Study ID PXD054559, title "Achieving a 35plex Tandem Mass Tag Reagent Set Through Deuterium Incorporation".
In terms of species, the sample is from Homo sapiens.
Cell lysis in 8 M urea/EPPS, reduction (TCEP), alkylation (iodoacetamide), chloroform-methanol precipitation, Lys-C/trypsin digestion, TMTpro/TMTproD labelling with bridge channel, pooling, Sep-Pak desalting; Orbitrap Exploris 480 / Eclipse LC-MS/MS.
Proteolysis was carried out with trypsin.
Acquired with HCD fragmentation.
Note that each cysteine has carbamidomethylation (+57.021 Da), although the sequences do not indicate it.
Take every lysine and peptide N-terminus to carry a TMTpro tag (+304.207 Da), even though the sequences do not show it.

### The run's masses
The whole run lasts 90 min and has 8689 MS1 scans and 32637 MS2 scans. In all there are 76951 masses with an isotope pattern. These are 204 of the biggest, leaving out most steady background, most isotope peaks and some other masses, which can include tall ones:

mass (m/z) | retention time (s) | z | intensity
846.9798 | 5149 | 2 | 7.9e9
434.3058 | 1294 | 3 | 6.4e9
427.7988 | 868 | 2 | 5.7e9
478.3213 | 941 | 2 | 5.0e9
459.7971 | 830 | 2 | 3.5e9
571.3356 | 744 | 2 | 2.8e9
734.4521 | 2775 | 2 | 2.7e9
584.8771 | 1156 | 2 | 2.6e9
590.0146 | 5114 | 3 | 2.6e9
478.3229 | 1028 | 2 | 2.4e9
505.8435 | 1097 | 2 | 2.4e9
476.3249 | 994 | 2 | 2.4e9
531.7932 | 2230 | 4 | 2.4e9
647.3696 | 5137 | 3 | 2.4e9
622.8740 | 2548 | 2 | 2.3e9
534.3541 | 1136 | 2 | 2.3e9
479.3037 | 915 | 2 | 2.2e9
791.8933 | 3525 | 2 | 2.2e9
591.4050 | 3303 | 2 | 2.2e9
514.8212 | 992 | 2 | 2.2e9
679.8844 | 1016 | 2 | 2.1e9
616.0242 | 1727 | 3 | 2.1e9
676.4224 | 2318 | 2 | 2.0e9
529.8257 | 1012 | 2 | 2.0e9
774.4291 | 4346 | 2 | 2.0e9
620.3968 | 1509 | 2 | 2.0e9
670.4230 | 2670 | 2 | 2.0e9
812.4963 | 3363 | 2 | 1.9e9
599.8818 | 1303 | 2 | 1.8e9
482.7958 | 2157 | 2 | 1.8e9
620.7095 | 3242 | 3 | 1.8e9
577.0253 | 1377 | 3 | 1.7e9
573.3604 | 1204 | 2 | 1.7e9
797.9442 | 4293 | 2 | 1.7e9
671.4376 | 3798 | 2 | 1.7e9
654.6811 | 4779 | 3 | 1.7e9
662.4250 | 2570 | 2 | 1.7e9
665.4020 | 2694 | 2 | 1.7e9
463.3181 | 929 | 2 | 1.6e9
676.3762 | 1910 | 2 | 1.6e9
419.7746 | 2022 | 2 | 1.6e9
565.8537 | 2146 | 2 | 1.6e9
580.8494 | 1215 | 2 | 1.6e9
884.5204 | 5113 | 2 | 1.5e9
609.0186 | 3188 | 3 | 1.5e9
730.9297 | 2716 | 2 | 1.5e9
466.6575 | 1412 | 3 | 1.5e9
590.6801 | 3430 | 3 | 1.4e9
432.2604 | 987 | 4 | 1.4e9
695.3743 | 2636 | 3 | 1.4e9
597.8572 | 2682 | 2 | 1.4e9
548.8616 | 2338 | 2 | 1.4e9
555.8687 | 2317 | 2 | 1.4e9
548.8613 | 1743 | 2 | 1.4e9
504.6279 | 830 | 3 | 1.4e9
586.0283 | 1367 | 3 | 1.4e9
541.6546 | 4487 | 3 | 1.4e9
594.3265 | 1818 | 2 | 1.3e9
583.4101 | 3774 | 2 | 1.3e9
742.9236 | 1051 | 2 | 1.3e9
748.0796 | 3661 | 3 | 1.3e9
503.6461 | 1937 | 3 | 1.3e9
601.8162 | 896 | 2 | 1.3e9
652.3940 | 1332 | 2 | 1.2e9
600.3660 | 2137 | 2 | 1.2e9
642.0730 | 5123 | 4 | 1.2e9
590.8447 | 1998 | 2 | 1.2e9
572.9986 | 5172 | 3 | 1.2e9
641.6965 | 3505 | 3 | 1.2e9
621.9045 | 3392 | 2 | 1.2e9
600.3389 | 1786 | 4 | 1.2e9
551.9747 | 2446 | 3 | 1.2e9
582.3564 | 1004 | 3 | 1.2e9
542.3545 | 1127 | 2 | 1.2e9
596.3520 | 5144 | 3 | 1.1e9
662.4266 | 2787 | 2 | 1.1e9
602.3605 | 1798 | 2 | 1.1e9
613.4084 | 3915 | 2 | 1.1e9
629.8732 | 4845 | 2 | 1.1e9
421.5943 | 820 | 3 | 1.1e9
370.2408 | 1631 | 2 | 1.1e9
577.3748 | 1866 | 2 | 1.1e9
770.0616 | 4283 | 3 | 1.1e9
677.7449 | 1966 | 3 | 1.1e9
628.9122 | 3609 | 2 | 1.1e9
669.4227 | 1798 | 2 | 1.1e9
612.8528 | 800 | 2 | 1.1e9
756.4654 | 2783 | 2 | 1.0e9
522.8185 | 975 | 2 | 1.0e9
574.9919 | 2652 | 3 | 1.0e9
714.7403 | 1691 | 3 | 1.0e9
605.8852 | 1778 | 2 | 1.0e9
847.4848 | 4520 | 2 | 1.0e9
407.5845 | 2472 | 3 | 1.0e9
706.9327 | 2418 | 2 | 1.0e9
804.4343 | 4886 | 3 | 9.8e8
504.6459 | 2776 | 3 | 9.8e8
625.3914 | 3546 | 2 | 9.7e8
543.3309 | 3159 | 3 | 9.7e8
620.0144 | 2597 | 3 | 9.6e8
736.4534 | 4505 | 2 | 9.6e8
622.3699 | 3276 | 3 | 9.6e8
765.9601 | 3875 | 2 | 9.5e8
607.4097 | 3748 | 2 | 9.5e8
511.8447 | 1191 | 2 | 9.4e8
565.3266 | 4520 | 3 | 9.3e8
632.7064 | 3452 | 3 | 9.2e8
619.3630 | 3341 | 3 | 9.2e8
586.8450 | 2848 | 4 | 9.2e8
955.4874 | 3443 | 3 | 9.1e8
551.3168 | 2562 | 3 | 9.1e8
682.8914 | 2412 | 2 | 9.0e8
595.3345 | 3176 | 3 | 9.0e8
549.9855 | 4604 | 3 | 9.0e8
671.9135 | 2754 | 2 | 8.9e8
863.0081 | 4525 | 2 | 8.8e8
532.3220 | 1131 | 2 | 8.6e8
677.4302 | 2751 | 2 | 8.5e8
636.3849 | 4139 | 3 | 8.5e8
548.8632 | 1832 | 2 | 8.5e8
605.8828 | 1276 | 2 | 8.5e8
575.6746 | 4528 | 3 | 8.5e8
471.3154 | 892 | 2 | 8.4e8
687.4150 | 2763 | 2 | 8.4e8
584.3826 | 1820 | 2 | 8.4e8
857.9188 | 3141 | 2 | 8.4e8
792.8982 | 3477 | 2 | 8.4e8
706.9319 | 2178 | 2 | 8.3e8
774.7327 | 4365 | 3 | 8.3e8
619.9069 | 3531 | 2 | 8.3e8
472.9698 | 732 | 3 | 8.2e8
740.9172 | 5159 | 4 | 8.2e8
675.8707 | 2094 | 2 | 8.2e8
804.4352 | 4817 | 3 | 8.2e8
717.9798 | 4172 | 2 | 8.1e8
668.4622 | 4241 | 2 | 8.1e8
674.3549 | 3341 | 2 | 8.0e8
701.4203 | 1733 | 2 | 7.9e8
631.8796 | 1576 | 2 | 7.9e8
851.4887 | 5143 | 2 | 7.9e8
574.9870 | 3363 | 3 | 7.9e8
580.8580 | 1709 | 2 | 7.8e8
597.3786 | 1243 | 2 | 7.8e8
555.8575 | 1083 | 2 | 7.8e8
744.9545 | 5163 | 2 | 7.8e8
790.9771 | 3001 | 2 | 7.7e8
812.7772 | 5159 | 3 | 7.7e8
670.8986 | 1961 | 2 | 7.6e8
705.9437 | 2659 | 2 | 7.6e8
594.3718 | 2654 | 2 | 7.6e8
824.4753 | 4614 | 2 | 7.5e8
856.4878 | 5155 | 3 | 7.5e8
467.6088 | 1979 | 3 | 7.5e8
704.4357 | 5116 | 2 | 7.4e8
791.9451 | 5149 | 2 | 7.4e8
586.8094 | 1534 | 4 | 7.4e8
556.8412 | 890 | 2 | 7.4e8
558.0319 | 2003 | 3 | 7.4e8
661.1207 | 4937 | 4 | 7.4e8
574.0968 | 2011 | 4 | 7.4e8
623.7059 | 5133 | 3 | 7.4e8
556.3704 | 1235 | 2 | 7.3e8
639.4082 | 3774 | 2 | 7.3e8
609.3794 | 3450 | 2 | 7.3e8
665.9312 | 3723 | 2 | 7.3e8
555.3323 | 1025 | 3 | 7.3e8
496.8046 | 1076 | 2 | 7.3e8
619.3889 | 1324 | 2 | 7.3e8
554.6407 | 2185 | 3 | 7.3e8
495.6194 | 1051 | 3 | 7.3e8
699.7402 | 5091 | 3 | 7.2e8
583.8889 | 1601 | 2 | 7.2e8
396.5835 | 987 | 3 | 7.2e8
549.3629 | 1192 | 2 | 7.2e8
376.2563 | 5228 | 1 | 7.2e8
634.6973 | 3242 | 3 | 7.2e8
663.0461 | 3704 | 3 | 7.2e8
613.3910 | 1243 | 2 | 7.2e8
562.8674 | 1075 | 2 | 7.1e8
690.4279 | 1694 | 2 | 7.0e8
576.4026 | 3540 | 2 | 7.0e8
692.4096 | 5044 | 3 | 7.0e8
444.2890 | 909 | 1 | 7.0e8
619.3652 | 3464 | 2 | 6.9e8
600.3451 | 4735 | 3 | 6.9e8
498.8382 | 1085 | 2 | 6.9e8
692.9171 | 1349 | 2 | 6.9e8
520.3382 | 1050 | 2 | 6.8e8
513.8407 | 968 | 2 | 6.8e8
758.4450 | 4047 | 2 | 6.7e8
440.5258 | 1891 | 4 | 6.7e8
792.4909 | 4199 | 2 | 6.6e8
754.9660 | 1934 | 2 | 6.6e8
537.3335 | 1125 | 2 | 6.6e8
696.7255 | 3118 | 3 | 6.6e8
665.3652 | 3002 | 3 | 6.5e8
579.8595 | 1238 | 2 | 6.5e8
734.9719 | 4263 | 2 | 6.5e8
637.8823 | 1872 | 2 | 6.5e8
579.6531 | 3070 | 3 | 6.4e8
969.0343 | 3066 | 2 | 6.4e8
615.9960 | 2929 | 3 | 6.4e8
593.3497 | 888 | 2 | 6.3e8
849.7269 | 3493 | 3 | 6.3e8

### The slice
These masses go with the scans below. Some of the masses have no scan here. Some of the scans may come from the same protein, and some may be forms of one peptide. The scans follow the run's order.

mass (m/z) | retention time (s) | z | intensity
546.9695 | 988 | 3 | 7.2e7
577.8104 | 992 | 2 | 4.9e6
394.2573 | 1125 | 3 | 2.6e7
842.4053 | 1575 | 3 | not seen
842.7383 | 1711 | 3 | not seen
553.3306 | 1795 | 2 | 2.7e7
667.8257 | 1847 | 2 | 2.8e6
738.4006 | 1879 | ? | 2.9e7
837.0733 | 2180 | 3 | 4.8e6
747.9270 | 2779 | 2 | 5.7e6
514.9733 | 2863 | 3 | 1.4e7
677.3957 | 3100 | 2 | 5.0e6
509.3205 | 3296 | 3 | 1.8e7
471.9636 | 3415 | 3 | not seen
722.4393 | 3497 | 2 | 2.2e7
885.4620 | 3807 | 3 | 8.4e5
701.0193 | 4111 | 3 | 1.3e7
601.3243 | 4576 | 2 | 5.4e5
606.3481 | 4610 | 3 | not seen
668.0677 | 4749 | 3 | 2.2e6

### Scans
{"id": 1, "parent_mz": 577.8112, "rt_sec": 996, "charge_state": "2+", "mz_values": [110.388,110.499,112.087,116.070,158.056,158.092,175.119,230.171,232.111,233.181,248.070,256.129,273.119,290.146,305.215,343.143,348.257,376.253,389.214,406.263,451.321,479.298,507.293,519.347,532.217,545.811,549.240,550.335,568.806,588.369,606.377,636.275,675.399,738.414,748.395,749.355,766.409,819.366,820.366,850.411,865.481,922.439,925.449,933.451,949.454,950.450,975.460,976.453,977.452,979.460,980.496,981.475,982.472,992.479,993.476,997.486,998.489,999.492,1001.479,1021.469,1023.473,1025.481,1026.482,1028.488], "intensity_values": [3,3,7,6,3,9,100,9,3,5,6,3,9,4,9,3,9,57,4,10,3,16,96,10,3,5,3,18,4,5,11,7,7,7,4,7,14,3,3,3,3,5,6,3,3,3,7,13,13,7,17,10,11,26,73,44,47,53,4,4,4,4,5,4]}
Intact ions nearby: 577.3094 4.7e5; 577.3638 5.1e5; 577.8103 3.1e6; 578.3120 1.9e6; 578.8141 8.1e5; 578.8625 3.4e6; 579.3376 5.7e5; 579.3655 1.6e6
Fragment annotation: 175.119 y1+ +R; 290.146 y2+ +D; 389.214 y3+ +V; 549.240 y4+ +C; 636.275 y5+ +S; 749.355 y6+ +L; 406.263 b1+ +T; 519.347 b2+ +L; 606.377 b3+ +S; 766.409 b4+ +C; 865.481 b5+ +V; 980.496 b6+ +D; 158.092 y1-NH3+; 273.119 y2-NH3+; 532.217 y4-NH3+; 588.369 b3-H2O+; 748.395 b4-H2O+; 738.414 a4+; 568.806 p-H2O++; 112.087 imm. R-NH3; 305.215 whole tag
Interpretation: TLSCVDR, 0.99

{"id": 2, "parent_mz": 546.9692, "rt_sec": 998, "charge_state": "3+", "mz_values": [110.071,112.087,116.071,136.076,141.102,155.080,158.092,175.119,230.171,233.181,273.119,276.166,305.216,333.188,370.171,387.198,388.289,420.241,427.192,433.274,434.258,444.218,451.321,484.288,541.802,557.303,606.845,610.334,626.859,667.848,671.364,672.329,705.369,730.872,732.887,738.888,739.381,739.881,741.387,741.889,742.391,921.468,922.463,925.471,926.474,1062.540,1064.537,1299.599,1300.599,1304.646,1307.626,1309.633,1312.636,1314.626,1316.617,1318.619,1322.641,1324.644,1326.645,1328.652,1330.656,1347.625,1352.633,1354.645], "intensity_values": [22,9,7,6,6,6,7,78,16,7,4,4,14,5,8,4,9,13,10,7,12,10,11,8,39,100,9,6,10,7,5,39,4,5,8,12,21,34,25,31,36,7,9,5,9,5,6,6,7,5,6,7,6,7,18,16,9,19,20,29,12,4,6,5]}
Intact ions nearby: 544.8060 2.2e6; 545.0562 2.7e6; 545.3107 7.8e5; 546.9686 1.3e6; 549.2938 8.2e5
Fragment annotation: 175.119 y1+ +R; 387.198 y3+ +PD; 444.218 y4+ +G; 557.303 y5+ +L; 672.329 y6+ +D; 610.334 y8++ +KD; 420.241 b1+ +D; 484.288 b3++ +KD; 541.802 b4++ +D; 626.859 b6++ +LG; 732.887 b8++ +PD; 158.092 y1-NH3+; 273.119 y2-NH3+; 370.171 y3-NH3+; 427.192 y4-NH3+; 112.087 imm. R-NH3; 305.216 whole tag
Interpretation: DKDDLGPDR, 0.99

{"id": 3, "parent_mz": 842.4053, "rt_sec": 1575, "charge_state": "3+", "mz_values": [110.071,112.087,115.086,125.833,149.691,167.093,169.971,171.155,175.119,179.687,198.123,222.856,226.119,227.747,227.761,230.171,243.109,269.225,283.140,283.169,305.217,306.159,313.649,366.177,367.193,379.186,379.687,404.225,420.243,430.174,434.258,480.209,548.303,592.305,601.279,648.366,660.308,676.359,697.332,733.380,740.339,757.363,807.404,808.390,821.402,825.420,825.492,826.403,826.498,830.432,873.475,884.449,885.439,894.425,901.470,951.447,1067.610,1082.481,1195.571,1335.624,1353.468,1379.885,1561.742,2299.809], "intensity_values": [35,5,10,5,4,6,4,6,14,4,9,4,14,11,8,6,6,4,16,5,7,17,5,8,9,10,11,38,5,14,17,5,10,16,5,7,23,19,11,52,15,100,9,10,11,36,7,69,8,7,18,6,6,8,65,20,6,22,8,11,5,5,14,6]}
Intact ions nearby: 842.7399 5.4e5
Fragment annotation: 175.119 y1+ +R; 306.159 y2+ +M; 660.308 y5+ +PQE; 757.363 y6+ +P; 379.186 y6++; 894.425 y7+ +H; 951.447 y8+ +G; 1082.481 y9+ +M; 1195.571 y10+ +I; 434.258 b1+ +E; 548.303 b2+ +N; 676.359 b3+ +Q; 733.380 b4+ +G; 830.432 b5+ +P; 901.470 b6+ +A; 740.339 y6-NH3+; 1335.624 y12-CH4SO+; 884.449 b6-NH3+; 648.366 a3+; 873.475 a6+; 198.123 int(PQ-CO); 226.119 int(PQ); 243.109 int(NQ); 283.140 int(QGP); 430.174 int(PQGM[+15.9949]); 110.071 imm. H; 112.087 imm. R-NH3; 305.217 whole tag
Interpretation: ENQGPAPQGM[+15.9949]IMGHPPQEMR, 0.99

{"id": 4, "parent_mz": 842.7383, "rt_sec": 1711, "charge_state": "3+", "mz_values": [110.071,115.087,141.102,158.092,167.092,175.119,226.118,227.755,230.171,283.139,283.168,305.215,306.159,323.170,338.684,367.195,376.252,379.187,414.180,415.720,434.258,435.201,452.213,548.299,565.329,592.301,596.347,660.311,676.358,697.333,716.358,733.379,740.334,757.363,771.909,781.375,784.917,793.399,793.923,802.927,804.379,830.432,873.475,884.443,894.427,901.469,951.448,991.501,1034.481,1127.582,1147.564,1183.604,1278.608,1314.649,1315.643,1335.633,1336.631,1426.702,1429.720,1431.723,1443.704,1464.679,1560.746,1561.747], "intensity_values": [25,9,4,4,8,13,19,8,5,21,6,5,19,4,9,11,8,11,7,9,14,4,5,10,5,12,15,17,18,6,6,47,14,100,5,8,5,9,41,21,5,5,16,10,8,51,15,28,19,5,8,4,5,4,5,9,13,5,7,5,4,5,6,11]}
Fragment annotation: 175.119 y1+ +R; 306.159 y2+ +M; 435.201 y3+ +E; 660.311 y5+ +PQ; 757.363 y6+ +P; 379.187 y6++; 894.427 y7+ +H; 951.448 y8+ +G; 434.258 b1+ +E; 548.299 b2+ +N; 676.358 b3+ +Q; 733.379 b4+ +G; 830.432 b5+ +P; 901.469 b6+ +A; 1183.604 b9+ +PQG; 1314.649 b10+ +M; 158.092 y1-NH3+; 740.334 y6-NH3+; 1034.481 y9-CH4SO+; 1147.564 y10-CH4SO+; 1278.608 y11-CH4SO+; 1335.633 y12-CH4SO+; 1560.746 y14-CH4SO+; 716.358 b4-NH3+; 884.443 b6-NH3+; 873.475 a6+; 226.118 int(PQ); 283.139 int(QGP); 323.170 int(PPQ); 414.180 int(PQGM); 452.213 int(PPQE); 110.071 imm. H; 305.215 whole tag; 1315.643 b10+ isotope; 1336.631 y12-CH4SO+ isotope; 1561.747 y14-CH4SO+ isotope
Interpretation: ENQGPAPQGMIM[+15.9949]GHPPQEMR with an M+1 precursor, 0.80; else ENQGPAPQGM[+15.9949]IMGHPPQEMR with an M+1 precursor, 0.15

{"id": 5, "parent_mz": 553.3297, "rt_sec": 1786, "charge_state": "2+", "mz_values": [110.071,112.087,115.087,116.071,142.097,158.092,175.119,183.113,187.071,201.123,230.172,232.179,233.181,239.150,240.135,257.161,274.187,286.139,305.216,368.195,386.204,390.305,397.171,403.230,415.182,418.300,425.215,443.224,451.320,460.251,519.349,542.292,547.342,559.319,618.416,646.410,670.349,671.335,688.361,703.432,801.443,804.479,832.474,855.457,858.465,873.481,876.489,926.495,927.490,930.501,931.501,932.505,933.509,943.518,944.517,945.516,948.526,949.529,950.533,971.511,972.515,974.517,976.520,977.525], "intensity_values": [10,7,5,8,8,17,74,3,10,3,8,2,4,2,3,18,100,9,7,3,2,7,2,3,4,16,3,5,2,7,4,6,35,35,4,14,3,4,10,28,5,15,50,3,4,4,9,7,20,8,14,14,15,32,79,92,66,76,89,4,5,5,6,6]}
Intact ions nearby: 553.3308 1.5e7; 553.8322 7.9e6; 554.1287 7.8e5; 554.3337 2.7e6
Fragment annotation: 175.119 y1+ +R; 274.187 y2+ +V; 403.230 y3+ +E; 460.251 y4+ +G; 559.319 y5+ +V; 688.361 y6+ +E; 418.300 b1+ +L; 547.342 b2+ +E; 646.410 b3+ +V; 703.432 b4+ +G; 832.474 b5+ +E; 158.092 y1-NH3+; 257.161 y2-NH3+; 386.204 y3-NH3+; 443.224 y4-NH3+; 542.292 y5-NH3+; 670.349 y6-H2O+; 671.335 y6-NH3+; 390.305 a1+; 519.349 a2+; 618.416 a3+; 804.479 a5+; 286.139 int(EVG); 415.182 int(EVGE); 112.087 imm. R-NH3; 305.216 whole tag
Interpretation: LEVGEVR, 0.99

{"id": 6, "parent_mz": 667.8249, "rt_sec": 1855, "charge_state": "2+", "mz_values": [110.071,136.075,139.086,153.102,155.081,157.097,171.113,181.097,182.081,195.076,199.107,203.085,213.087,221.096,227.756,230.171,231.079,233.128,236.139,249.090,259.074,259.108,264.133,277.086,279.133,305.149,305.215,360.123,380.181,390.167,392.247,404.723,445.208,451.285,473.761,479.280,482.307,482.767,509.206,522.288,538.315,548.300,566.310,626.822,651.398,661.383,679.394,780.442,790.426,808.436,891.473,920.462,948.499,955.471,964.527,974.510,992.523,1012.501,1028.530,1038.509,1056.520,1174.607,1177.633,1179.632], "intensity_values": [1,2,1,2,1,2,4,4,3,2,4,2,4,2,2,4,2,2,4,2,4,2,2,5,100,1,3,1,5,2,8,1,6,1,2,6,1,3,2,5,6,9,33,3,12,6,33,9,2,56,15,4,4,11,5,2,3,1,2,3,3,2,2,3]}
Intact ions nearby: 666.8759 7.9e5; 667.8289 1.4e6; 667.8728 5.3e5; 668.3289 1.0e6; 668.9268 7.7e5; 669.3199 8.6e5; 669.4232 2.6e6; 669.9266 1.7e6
Fragment annotation: 182.081 y1+ +Y; 279.133 y2+ +P; 380.181 y3+ +T; 392.247 b1+ +S; 479.280 b2+ +S; 566.310 b3+ +S; 679.394 b4+ +L; 808.436 b5+ +E; 955.471 b6+ +M[+15.9949]; 1056.520 b7+ +T; 509.206 y4-H2O+; 548.300 b3-H2O+; 661.383 b4-H2O+; 790.426 b5-H2O+; 891.473 b6-CH4SO+; 992.523 b7-CH4SO+; 1038.509 b7-H2O+; 451.285 a2+; 538.315 a3+; 651.398 a4+; 780.442 a5+; 1028.530 a7+; 171.113 int(TP-CO); 181.097 int(TP-H2O); 199.107 int(TP); 221.096 int(M[+15.9949]T-CO); 231.079 int(M[+15.9949]T-H2O); 249.090 int(M[+15.9949]T); 259.074 int(EM[+15.9949]-H2O); 277.086 int(EM[+15.9949]); 390.167 int(LEM[+15.9949]); 136.075 imm. Y; 305.215 whole tag
Interpretation: SSSLEM[+15.9949]TPY, 0.99

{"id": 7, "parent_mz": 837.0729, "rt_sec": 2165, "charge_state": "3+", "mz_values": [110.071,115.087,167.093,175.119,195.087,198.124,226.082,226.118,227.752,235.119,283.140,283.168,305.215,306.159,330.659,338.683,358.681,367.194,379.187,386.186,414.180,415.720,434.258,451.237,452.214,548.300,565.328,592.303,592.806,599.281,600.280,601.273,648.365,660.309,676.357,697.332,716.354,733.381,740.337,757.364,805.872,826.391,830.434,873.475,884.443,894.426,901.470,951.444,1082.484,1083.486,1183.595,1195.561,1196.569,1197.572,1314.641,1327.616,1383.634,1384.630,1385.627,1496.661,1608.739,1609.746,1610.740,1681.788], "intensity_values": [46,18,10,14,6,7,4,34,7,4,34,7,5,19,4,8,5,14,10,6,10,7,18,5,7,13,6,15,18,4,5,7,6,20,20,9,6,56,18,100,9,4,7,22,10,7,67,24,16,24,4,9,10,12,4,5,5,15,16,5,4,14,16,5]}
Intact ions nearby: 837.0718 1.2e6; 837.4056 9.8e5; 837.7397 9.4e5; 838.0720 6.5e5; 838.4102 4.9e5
Compared with scan 3, this peptide measures about 16.00 Da lighter. Recurring here: scan 3's y2+, y5+, y6+, y6++, y7+, y8+, y9+ and y10+.
Fragment annotation: 175.119 y1+ +R; 306.159 y2+ +M; 660.309 y5+ +PQE; 330.659 y5++; 757.364 y6+ +P; 379.187 y6++; 894.426 y7+ +H; 951.444 y8+ +G; 1082.484 y9+ +M; 1195.561 y10+ +I; 1383.634 y12+ +GM; 1608.739 y14+ +PQ; 434.258 b1+ +E; 548.300 b2+ +N; 676.357 b3+ +Q; 733.381 b4+ +G; 830.434 b5+ +P; 901.470 b6+ +A; 1183.595 b9+ +PQG; 1314.641 b10+ +M; 740.337 y6-NH3+; 716.354 b4-NH3+; 884.443 b6-NH3+; 648.365 a3+; 873.475 a6+; 167.093 int(GH-CO); 195.087 int(GH); 198.124 int(PQ-CO); 226.118 int(PQ); 235.119 int(HP); 283.140 int(QGP); 414.180 int(PQGM); 452.214 int(PPQE); 110.071 imm. H; 305.215 whole tag; 1196.569 y10+ isotope; 1197.572 y10+ 2nd isotope
Interpretation: ENQGPAPQGMIMGHPPQEMR, 0.99

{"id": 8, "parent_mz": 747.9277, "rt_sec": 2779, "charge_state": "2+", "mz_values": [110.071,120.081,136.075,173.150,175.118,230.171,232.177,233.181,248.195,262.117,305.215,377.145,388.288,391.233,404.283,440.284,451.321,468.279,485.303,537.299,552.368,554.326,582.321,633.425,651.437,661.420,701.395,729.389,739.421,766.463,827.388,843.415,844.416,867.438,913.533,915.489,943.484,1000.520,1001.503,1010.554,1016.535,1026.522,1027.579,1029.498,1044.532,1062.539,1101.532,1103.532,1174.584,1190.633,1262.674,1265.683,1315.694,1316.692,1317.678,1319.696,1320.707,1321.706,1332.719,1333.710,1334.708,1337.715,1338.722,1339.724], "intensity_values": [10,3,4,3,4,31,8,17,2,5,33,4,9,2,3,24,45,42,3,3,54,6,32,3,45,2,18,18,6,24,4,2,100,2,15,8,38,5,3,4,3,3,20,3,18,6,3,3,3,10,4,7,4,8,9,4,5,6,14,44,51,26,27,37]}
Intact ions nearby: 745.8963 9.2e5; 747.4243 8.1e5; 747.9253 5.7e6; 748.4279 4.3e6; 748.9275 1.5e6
Fragment annotation: 451.321 y1+ +K; 552.368 y2+ +T; 651.437 y3+ +V; 766.463 y4+ +D; 913.533 y5+ +F; 1027.579 y6+ +N; 468.279 b1+ +Y; 582.321 b2+ +N; 729.389 b3+ +F; 844.416 b4+ +D; 943.484 b5+ +V; 1044.532 b6+ +T; 633.425 y3-H2O+; 1010.554 y6-NH3+; 827.388 b4-NH3+; 1026.522 b6-H2O+; 440.284 a1+; 554.326 a2+; 701.395 a3+; 915.489 a5+; 1016.535 a6+; 739.421 p-NH3++; 262.117 int(NF); 377.145 int(NFD); 120.081 imm. F; 136.075 imm. Y; 305.215 whole tag
Interpretation: YNFDVTK, 0.99

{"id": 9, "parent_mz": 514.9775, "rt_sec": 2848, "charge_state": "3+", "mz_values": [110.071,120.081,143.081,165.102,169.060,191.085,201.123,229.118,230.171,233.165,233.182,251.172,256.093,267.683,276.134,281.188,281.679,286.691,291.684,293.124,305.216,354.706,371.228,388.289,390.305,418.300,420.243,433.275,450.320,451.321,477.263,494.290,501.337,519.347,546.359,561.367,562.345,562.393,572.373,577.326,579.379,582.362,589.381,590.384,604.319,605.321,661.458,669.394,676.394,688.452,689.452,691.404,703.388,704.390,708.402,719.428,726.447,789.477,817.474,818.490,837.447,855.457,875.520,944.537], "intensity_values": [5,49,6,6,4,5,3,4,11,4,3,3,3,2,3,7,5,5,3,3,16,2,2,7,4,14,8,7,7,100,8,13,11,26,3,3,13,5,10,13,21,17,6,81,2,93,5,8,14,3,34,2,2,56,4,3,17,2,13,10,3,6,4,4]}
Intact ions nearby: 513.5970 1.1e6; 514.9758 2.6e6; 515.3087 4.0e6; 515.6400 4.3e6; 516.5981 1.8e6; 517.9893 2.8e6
Fragment annotation: 451.321 y1+ +K; 579.379 y2+ +Q; 726.447 y3+ +F; 562.345 y7++; 420.243 b1+ +D; 477.263 b2+ +G; 605.321 b3+ +Q; 704.390 b4+ +V; 817.474 b5+ +L; 561.367 y2-H2O+; 281.679 y2-NH3++; 577.326 a3+; 676.394 a4+; 789.477 a5+; 276.134 int(FQ); 120.081 imm. F; 305.216 whole tag
Interpretation: DGQVLFQK, 0.99

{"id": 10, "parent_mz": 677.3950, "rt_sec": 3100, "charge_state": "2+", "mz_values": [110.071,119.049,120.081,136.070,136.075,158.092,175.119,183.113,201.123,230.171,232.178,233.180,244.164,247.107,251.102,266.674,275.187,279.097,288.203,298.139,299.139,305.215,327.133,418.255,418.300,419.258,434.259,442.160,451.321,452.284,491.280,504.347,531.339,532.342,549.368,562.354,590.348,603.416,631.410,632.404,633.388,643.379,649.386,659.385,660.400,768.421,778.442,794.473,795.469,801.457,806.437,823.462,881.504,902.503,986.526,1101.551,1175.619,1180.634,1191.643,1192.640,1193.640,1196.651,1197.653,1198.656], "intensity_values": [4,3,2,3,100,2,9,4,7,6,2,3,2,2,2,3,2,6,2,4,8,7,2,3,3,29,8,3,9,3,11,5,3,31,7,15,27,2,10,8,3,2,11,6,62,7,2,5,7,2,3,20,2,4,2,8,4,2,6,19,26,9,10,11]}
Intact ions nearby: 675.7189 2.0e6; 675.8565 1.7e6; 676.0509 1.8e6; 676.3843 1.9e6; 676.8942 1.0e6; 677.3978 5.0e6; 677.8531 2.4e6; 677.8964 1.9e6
Fragment annotation: 175.119 y1+ +R; 288.203 y2+ +L; 801.457 y8+; 902.503 y9+ +T; 452.284 b1+ +F; 768.421 b5+; 881.504 b6+ +I; 158.092 y1-NH3+; 120.081 imm. F; 305.215 whole tag
Interpretation: FTASGIANLR, 0.90

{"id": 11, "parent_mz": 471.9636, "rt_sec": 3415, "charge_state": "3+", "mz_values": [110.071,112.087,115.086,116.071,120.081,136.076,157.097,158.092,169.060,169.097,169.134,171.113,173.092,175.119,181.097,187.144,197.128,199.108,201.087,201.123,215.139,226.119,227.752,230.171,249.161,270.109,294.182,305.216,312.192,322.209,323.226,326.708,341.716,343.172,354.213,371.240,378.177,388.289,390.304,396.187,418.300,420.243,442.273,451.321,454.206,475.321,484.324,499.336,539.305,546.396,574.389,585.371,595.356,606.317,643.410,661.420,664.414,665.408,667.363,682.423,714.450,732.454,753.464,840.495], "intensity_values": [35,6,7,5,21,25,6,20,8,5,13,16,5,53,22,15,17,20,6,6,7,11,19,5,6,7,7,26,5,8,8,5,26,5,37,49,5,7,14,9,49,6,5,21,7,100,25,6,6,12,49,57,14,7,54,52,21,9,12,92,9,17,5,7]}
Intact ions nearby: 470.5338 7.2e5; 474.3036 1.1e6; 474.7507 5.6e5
Fragment annotation: 175.119 y1+ +R; 371.240 y3+ +PV; 484.324 y4+ +I; 585.371 y5+ +T; 682.423 y6+ +P; 341.716 y6++; 753.464 y7+ +A; 840.495 y8+ +S; 418.300 b1+ +L; 475.321 b2+ +G; 574.389 b3+ +V; 661.420 b4+ +S; 732.454 b5+ +A; 158.092 y1-NH3+; 354.213 y3-NH3+; 664.414 y6-H2O+; 643.410 b4-H2O+; 714.450 b5-H2O+; 390.304 a1+; 546.396 a3+; 157.097 int(GV); 169.097 int(AP); 169.134 int(PV-CO); 171.113 int(PT-CO); 181.097 int(PT-H2O); 187.144 int(TI-CO); 197.128 int(PV); 199.108 int(PT); 215.139 int(TI); 294.182 int(PTI-H2O); 312.192 int(PTI); 112.087 imm. R-NH3; 305.216 whole tag
Interpretation: LGVSAPTIPVR, 0.99

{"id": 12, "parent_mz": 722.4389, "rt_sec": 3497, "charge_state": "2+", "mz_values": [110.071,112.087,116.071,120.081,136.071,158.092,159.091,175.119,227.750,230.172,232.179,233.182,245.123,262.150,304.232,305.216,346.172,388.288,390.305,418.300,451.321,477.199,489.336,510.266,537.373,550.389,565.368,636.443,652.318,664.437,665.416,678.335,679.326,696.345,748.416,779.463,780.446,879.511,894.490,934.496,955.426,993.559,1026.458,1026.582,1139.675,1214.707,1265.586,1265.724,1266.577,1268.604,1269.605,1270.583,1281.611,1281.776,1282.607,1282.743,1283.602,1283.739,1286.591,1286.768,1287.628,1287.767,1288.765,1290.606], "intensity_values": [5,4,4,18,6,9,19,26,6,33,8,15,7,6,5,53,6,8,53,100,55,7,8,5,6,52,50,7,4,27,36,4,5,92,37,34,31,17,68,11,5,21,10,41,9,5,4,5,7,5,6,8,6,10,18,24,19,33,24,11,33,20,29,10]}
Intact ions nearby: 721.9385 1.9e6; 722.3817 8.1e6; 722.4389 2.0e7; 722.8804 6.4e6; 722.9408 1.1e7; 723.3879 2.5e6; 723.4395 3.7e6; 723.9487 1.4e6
Fragment annotation: 451.321 y1+ +K; 550.389 y2+ +V; 665.416 y3+ +D; 780.446 y4+ +D; 879.511 y5+ +V; 1026.582 y6+ +F; 418.300 b1+ +I; 565.368 b2+ +F; 664.437 b3+ +V; 779.463 b4+ +D; 894.490 b5+ +D; 993.559 b6+ +V; 390.305 a1+; 537.373 a2+; 636.443 a3+; 477.199 int(FVDD); 120.081 imm. F; 305.216 whole tag
Interpretation: IFVDDVK, 0.99

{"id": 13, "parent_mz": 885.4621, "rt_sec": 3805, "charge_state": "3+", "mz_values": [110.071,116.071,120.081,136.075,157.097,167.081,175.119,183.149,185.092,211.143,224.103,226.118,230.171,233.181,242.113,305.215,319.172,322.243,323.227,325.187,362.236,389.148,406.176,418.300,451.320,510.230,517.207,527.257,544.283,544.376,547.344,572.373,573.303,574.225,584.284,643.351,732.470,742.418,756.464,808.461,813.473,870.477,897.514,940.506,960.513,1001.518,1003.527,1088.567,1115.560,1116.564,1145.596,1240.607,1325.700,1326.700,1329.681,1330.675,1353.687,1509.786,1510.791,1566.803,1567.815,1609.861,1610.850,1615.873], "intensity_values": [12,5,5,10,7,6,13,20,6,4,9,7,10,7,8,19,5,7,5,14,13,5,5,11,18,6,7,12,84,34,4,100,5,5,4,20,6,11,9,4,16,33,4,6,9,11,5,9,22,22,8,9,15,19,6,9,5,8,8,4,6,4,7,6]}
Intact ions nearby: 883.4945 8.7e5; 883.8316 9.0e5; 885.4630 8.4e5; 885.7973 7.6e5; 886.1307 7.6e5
Fragment annotation: 175.119 y1+ +R; 319.172 y3+ +GS; 544.283 y5+ +PQ; 643.351 y6+ +V; 742.418 y7+ +V; 870.477 y9+ +GA; 1001.518 y10+ +M; 1115.560 y11+ +N; 1325.700 y13+ +PI; 1509.786 y15+ +PS; 1566.803 y16+ +G; 362.236 b1+ +G; 572.373 b3+ +PI; 756.464 b5+ +PS; 813.473 b6+ +G; 960.513 b7+ +M[+15.9949]; 1088.567 b8+ +Q; 1145.596 b9+ +G; 1329.681 b11+ +PS; 527.257 y5-NH3+; 544.376 a3+; 157.097 int(PS-CO); 167.081 int(PS-H2O); 183.149 int(PI-CO); 185.092 int(PS); 211.143 int(PI); 224.103 int(PSG-H2O); 226.118 int(PQ); 242.113 int(PSG); 325.187 int(PIN); 389.148 int(PSGM[+15.9949]); 517.207 int(PSGM[+15.9949]Q); 574.225 int(PSGM[+15.9949]QG); 584.284 int(PINMGA); 305.215 whole tag; 1116.564 y11+ isotope; 1326.700 y13+ isotope; 1330.675 b11+ isotope; 1510.791 y15+ isotope; 1567.815 y16+ isotope
Interpretation: GPIPSGM[+15.9949]QGPSPINMGAVVPQGSR, 0.99

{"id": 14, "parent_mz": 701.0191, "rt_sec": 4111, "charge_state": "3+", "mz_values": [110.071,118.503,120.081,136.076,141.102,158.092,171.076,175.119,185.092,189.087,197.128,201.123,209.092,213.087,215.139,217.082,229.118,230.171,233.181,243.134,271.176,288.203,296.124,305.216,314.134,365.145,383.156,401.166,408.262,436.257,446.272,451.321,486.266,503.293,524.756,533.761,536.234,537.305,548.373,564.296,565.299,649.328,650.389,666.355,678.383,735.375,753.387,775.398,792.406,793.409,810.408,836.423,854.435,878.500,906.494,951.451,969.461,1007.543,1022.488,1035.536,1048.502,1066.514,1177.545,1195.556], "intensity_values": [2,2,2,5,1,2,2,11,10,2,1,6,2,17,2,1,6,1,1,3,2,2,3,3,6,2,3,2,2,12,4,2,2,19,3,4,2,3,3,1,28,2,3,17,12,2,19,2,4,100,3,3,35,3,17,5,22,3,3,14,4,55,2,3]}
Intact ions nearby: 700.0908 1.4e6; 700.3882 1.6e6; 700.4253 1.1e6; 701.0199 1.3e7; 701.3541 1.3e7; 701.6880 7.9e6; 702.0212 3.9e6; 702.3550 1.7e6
Fragment annotation: 175.119 y1+ +R; 288.203 y2+ +L; 446.272 y4+ +GT; 503.293 y5+ +G; 666.355 y6+ +Y; 753.387 y7+ +S; 854.435 y8+ +T; 969.461 y9+ +D; 1066.514 y10+ +P; 533.761 y10++; 1195.556 y11+ +E; 436.257 b1+ +M; 565.299 b2+ +E; 678.383 b3+ +L; 793.409 b4+ +D; 906.494 b5+ +L; 1035.536 b6+ +E; 158.092 y1-NH3+; 271.176 y2-NH3+; 486.266 y5-NH3+; 649.328 y6-NH3+; 735.375 y7-H2O+; 836.423 y8-H2O+; 951.451 y9-H2O+; 1048.502 y10-H2O+; 524.756 y10-H2O++; 1177.545 y11-H2O+; 775.398 b4-H2O+; 408.262 a1+; 537.305 a2+; 650.389 a3+; 878.500 a5+; 1007.543 a6+; 171.076 int(TS-H2O); 185.092 int(PD-CO); 189.087 int(TS); 197.128 int(TL-H2O); 201.123 int(LD-CO); 213.087 int(PD); 215.139 int(TL); 217.082 int(DT); 229.118 int(LD); 243.134 int(EL); 296.124 int(PDT-H2O); 314.134 int(PDT); 365.145 int(SYGG); 401.166 int(PDTS); 136.076 imm. Y; 305.216 whole tag
Interpretation: MELDLEPDTSYGGTLR, 0.99

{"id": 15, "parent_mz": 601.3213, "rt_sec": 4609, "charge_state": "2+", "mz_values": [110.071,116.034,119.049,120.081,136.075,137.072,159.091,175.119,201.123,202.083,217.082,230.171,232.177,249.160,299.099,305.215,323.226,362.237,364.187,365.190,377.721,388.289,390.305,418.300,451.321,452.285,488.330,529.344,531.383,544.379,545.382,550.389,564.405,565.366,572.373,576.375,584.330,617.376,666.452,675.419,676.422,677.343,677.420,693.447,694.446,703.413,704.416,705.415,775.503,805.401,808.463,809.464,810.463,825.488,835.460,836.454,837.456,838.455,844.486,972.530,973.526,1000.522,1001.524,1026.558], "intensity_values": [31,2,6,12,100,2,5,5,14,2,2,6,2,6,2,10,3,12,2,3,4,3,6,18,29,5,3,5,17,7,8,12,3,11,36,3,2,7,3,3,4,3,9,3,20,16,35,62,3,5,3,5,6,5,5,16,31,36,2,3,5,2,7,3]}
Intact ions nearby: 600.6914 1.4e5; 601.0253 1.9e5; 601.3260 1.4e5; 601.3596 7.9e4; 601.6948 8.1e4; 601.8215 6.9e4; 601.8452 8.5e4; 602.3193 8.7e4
Fragment annotation: no assignments
Interpretation: not identified

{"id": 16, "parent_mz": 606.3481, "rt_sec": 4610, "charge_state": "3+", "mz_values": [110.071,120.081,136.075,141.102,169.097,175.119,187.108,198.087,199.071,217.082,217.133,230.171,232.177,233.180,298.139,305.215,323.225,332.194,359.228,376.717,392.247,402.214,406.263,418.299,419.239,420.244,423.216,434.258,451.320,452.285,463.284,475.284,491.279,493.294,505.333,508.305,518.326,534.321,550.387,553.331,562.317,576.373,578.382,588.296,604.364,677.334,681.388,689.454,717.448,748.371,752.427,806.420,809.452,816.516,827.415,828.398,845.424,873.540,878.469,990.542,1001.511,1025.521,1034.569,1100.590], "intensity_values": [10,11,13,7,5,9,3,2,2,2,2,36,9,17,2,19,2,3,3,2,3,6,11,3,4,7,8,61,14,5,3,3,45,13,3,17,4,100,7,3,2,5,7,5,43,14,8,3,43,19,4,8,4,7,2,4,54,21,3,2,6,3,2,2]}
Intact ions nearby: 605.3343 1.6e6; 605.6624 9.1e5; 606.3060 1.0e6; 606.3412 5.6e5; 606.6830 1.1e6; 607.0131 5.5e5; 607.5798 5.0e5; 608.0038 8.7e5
Fragment annotation: 175.119 y1+ +R; 419.239 y3+ +PF; 677.334 y6+ +GSN; 748.371 y7+ +A; 845.424 y8+ +P; 423.216 y8++; 1001.511 y10+ +GV; 1100.590 y11+ +V; 420.244 b1+ +D; 491.279 b2+ +A; 604.364 b3+ +L; 717.448 b4+ +L; 816.516 b5+ +V; 873.540 b6+ +G; 402.214 y3-NH3+; 827.415 y8-H2O+; 828.398 y8-NH3+; 392.247 a1+; 463.284 a2+; 576.373 a3+; 689.454 a4+; 141.102 int(PA-CO); 169.097 int(PA); 120.081 imm. F; 305.215 whole tag
Interpretation: DALLVGVPAGSNPFR, 0.99

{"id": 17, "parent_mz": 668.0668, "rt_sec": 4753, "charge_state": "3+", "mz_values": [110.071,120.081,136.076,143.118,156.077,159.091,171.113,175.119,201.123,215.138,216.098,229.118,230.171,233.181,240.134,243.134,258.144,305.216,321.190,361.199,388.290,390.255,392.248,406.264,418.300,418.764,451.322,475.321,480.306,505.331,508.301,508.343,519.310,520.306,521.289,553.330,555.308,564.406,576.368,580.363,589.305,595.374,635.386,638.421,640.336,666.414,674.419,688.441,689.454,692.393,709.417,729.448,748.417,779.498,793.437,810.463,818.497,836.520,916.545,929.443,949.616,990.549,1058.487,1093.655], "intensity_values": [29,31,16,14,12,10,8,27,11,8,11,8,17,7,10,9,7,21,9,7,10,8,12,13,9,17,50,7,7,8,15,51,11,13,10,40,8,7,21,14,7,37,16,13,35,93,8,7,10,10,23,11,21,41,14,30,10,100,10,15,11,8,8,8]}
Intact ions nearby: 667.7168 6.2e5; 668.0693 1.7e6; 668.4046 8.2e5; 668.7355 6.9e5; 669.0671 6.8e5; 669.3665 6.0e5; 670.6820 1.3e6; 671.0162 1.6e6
Fragment annotation: 451.322 y1+ +K; 508.343 y2+ +G; 595.374 y3+ +S; 709.417 y4+ +N; 810.463 y5+ +T; 406.264 b1+ +T; 553.330 b2+ +F; 666.414 b3+ +I; 779.498 b4+ +I; 836.520 b5+ +G; 1093.655 b8+ +ISG; 692.393 y4-NH3+; 793.437 y5-NH3+; 638.421 a3+; 143.118 int(IG-CO); 171.113 int(IG); 201.123 int(IS); 216.098 int(TN); 240.134 int(GIS-H2O); 258.144 int(GIS); 120.081 imm. F; 305.216 whole tag
Interpretation: TFIIGISGVTNSGK, 0.99

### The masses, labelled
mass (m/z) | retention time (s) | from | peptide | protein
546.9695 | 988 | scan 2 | DKDDLGPDR | GAPVD1
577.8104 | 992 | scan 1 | TLSCVDR | GAPVD1
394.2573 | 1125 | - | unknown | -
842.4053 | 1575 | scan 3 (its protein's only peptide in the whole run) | ENQGPAPQGM[+15.9949]IMGHPPQEMR | WDR33 (rests on one peptide)
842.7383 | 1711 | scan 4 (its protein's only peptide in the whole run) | ENQGPAPQGMIM[+15.9949]GHPPQEMR with an M+1 precursor (site uncertain) | WDR33 (rests on one peptide)
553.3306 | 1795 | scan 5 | LEVGEVR | GAPVD1
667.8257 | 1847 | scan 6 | SSSLEM[+15.9949]TPY | GAPVD1
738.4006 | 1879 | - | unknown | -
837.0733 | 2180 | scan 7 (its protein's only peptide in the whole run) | ENQGPAPQGMIMGHPPQEMR | WDR33 (rests on one peptide)
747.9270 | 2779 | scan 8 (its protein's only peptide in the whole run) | YNFDVTK | ACSS2 (rests on one peptide)
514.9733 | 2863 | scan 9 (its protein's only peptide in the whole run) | DGQVLFQK | RASSF5 (rests on one peptide)
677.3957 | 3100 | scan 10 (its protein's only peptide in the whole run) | FTASGIANLR | KANSL1 (rests on one peptide)
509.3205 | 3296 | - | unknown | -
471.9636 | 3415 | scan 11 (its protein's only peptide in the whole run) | LGVSAPTIPVR | MDM1 (rests on one peptide)
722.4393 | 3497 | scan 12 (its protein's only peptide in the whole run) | IFVDDVK | SCRN1 (rests on one peptide)
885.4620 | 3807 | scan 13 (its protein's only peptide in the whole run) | GPIPSGM[+15.9949]QGPSPINMGAVVPQGSR | CSTF2 (rests on one peptide)
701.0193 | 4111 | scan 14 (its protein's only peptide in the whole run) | MELDLEPDTSYGGTLR | PABIR2 (rests on one peptide)
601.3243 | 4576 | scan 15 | unknown | -
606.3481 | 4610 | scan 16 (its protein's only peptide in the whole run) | DALLVGVPAGSNPFR | GNG10 (rests on one peptide)
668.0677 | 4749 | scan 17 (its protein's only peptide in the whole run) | TFIIGISGVTNSGK | NMRK1 (rests on one peptide)

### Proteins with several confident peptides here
- Scans 1, 2, 5 and 6: 4 peptides of GTPase-activating protein and VPS9 domain-containing protein 1 (GAPVD1, Q14C86). These scans cover residues 290-303, 452-460 and 1002-1010 of its 1478 residues.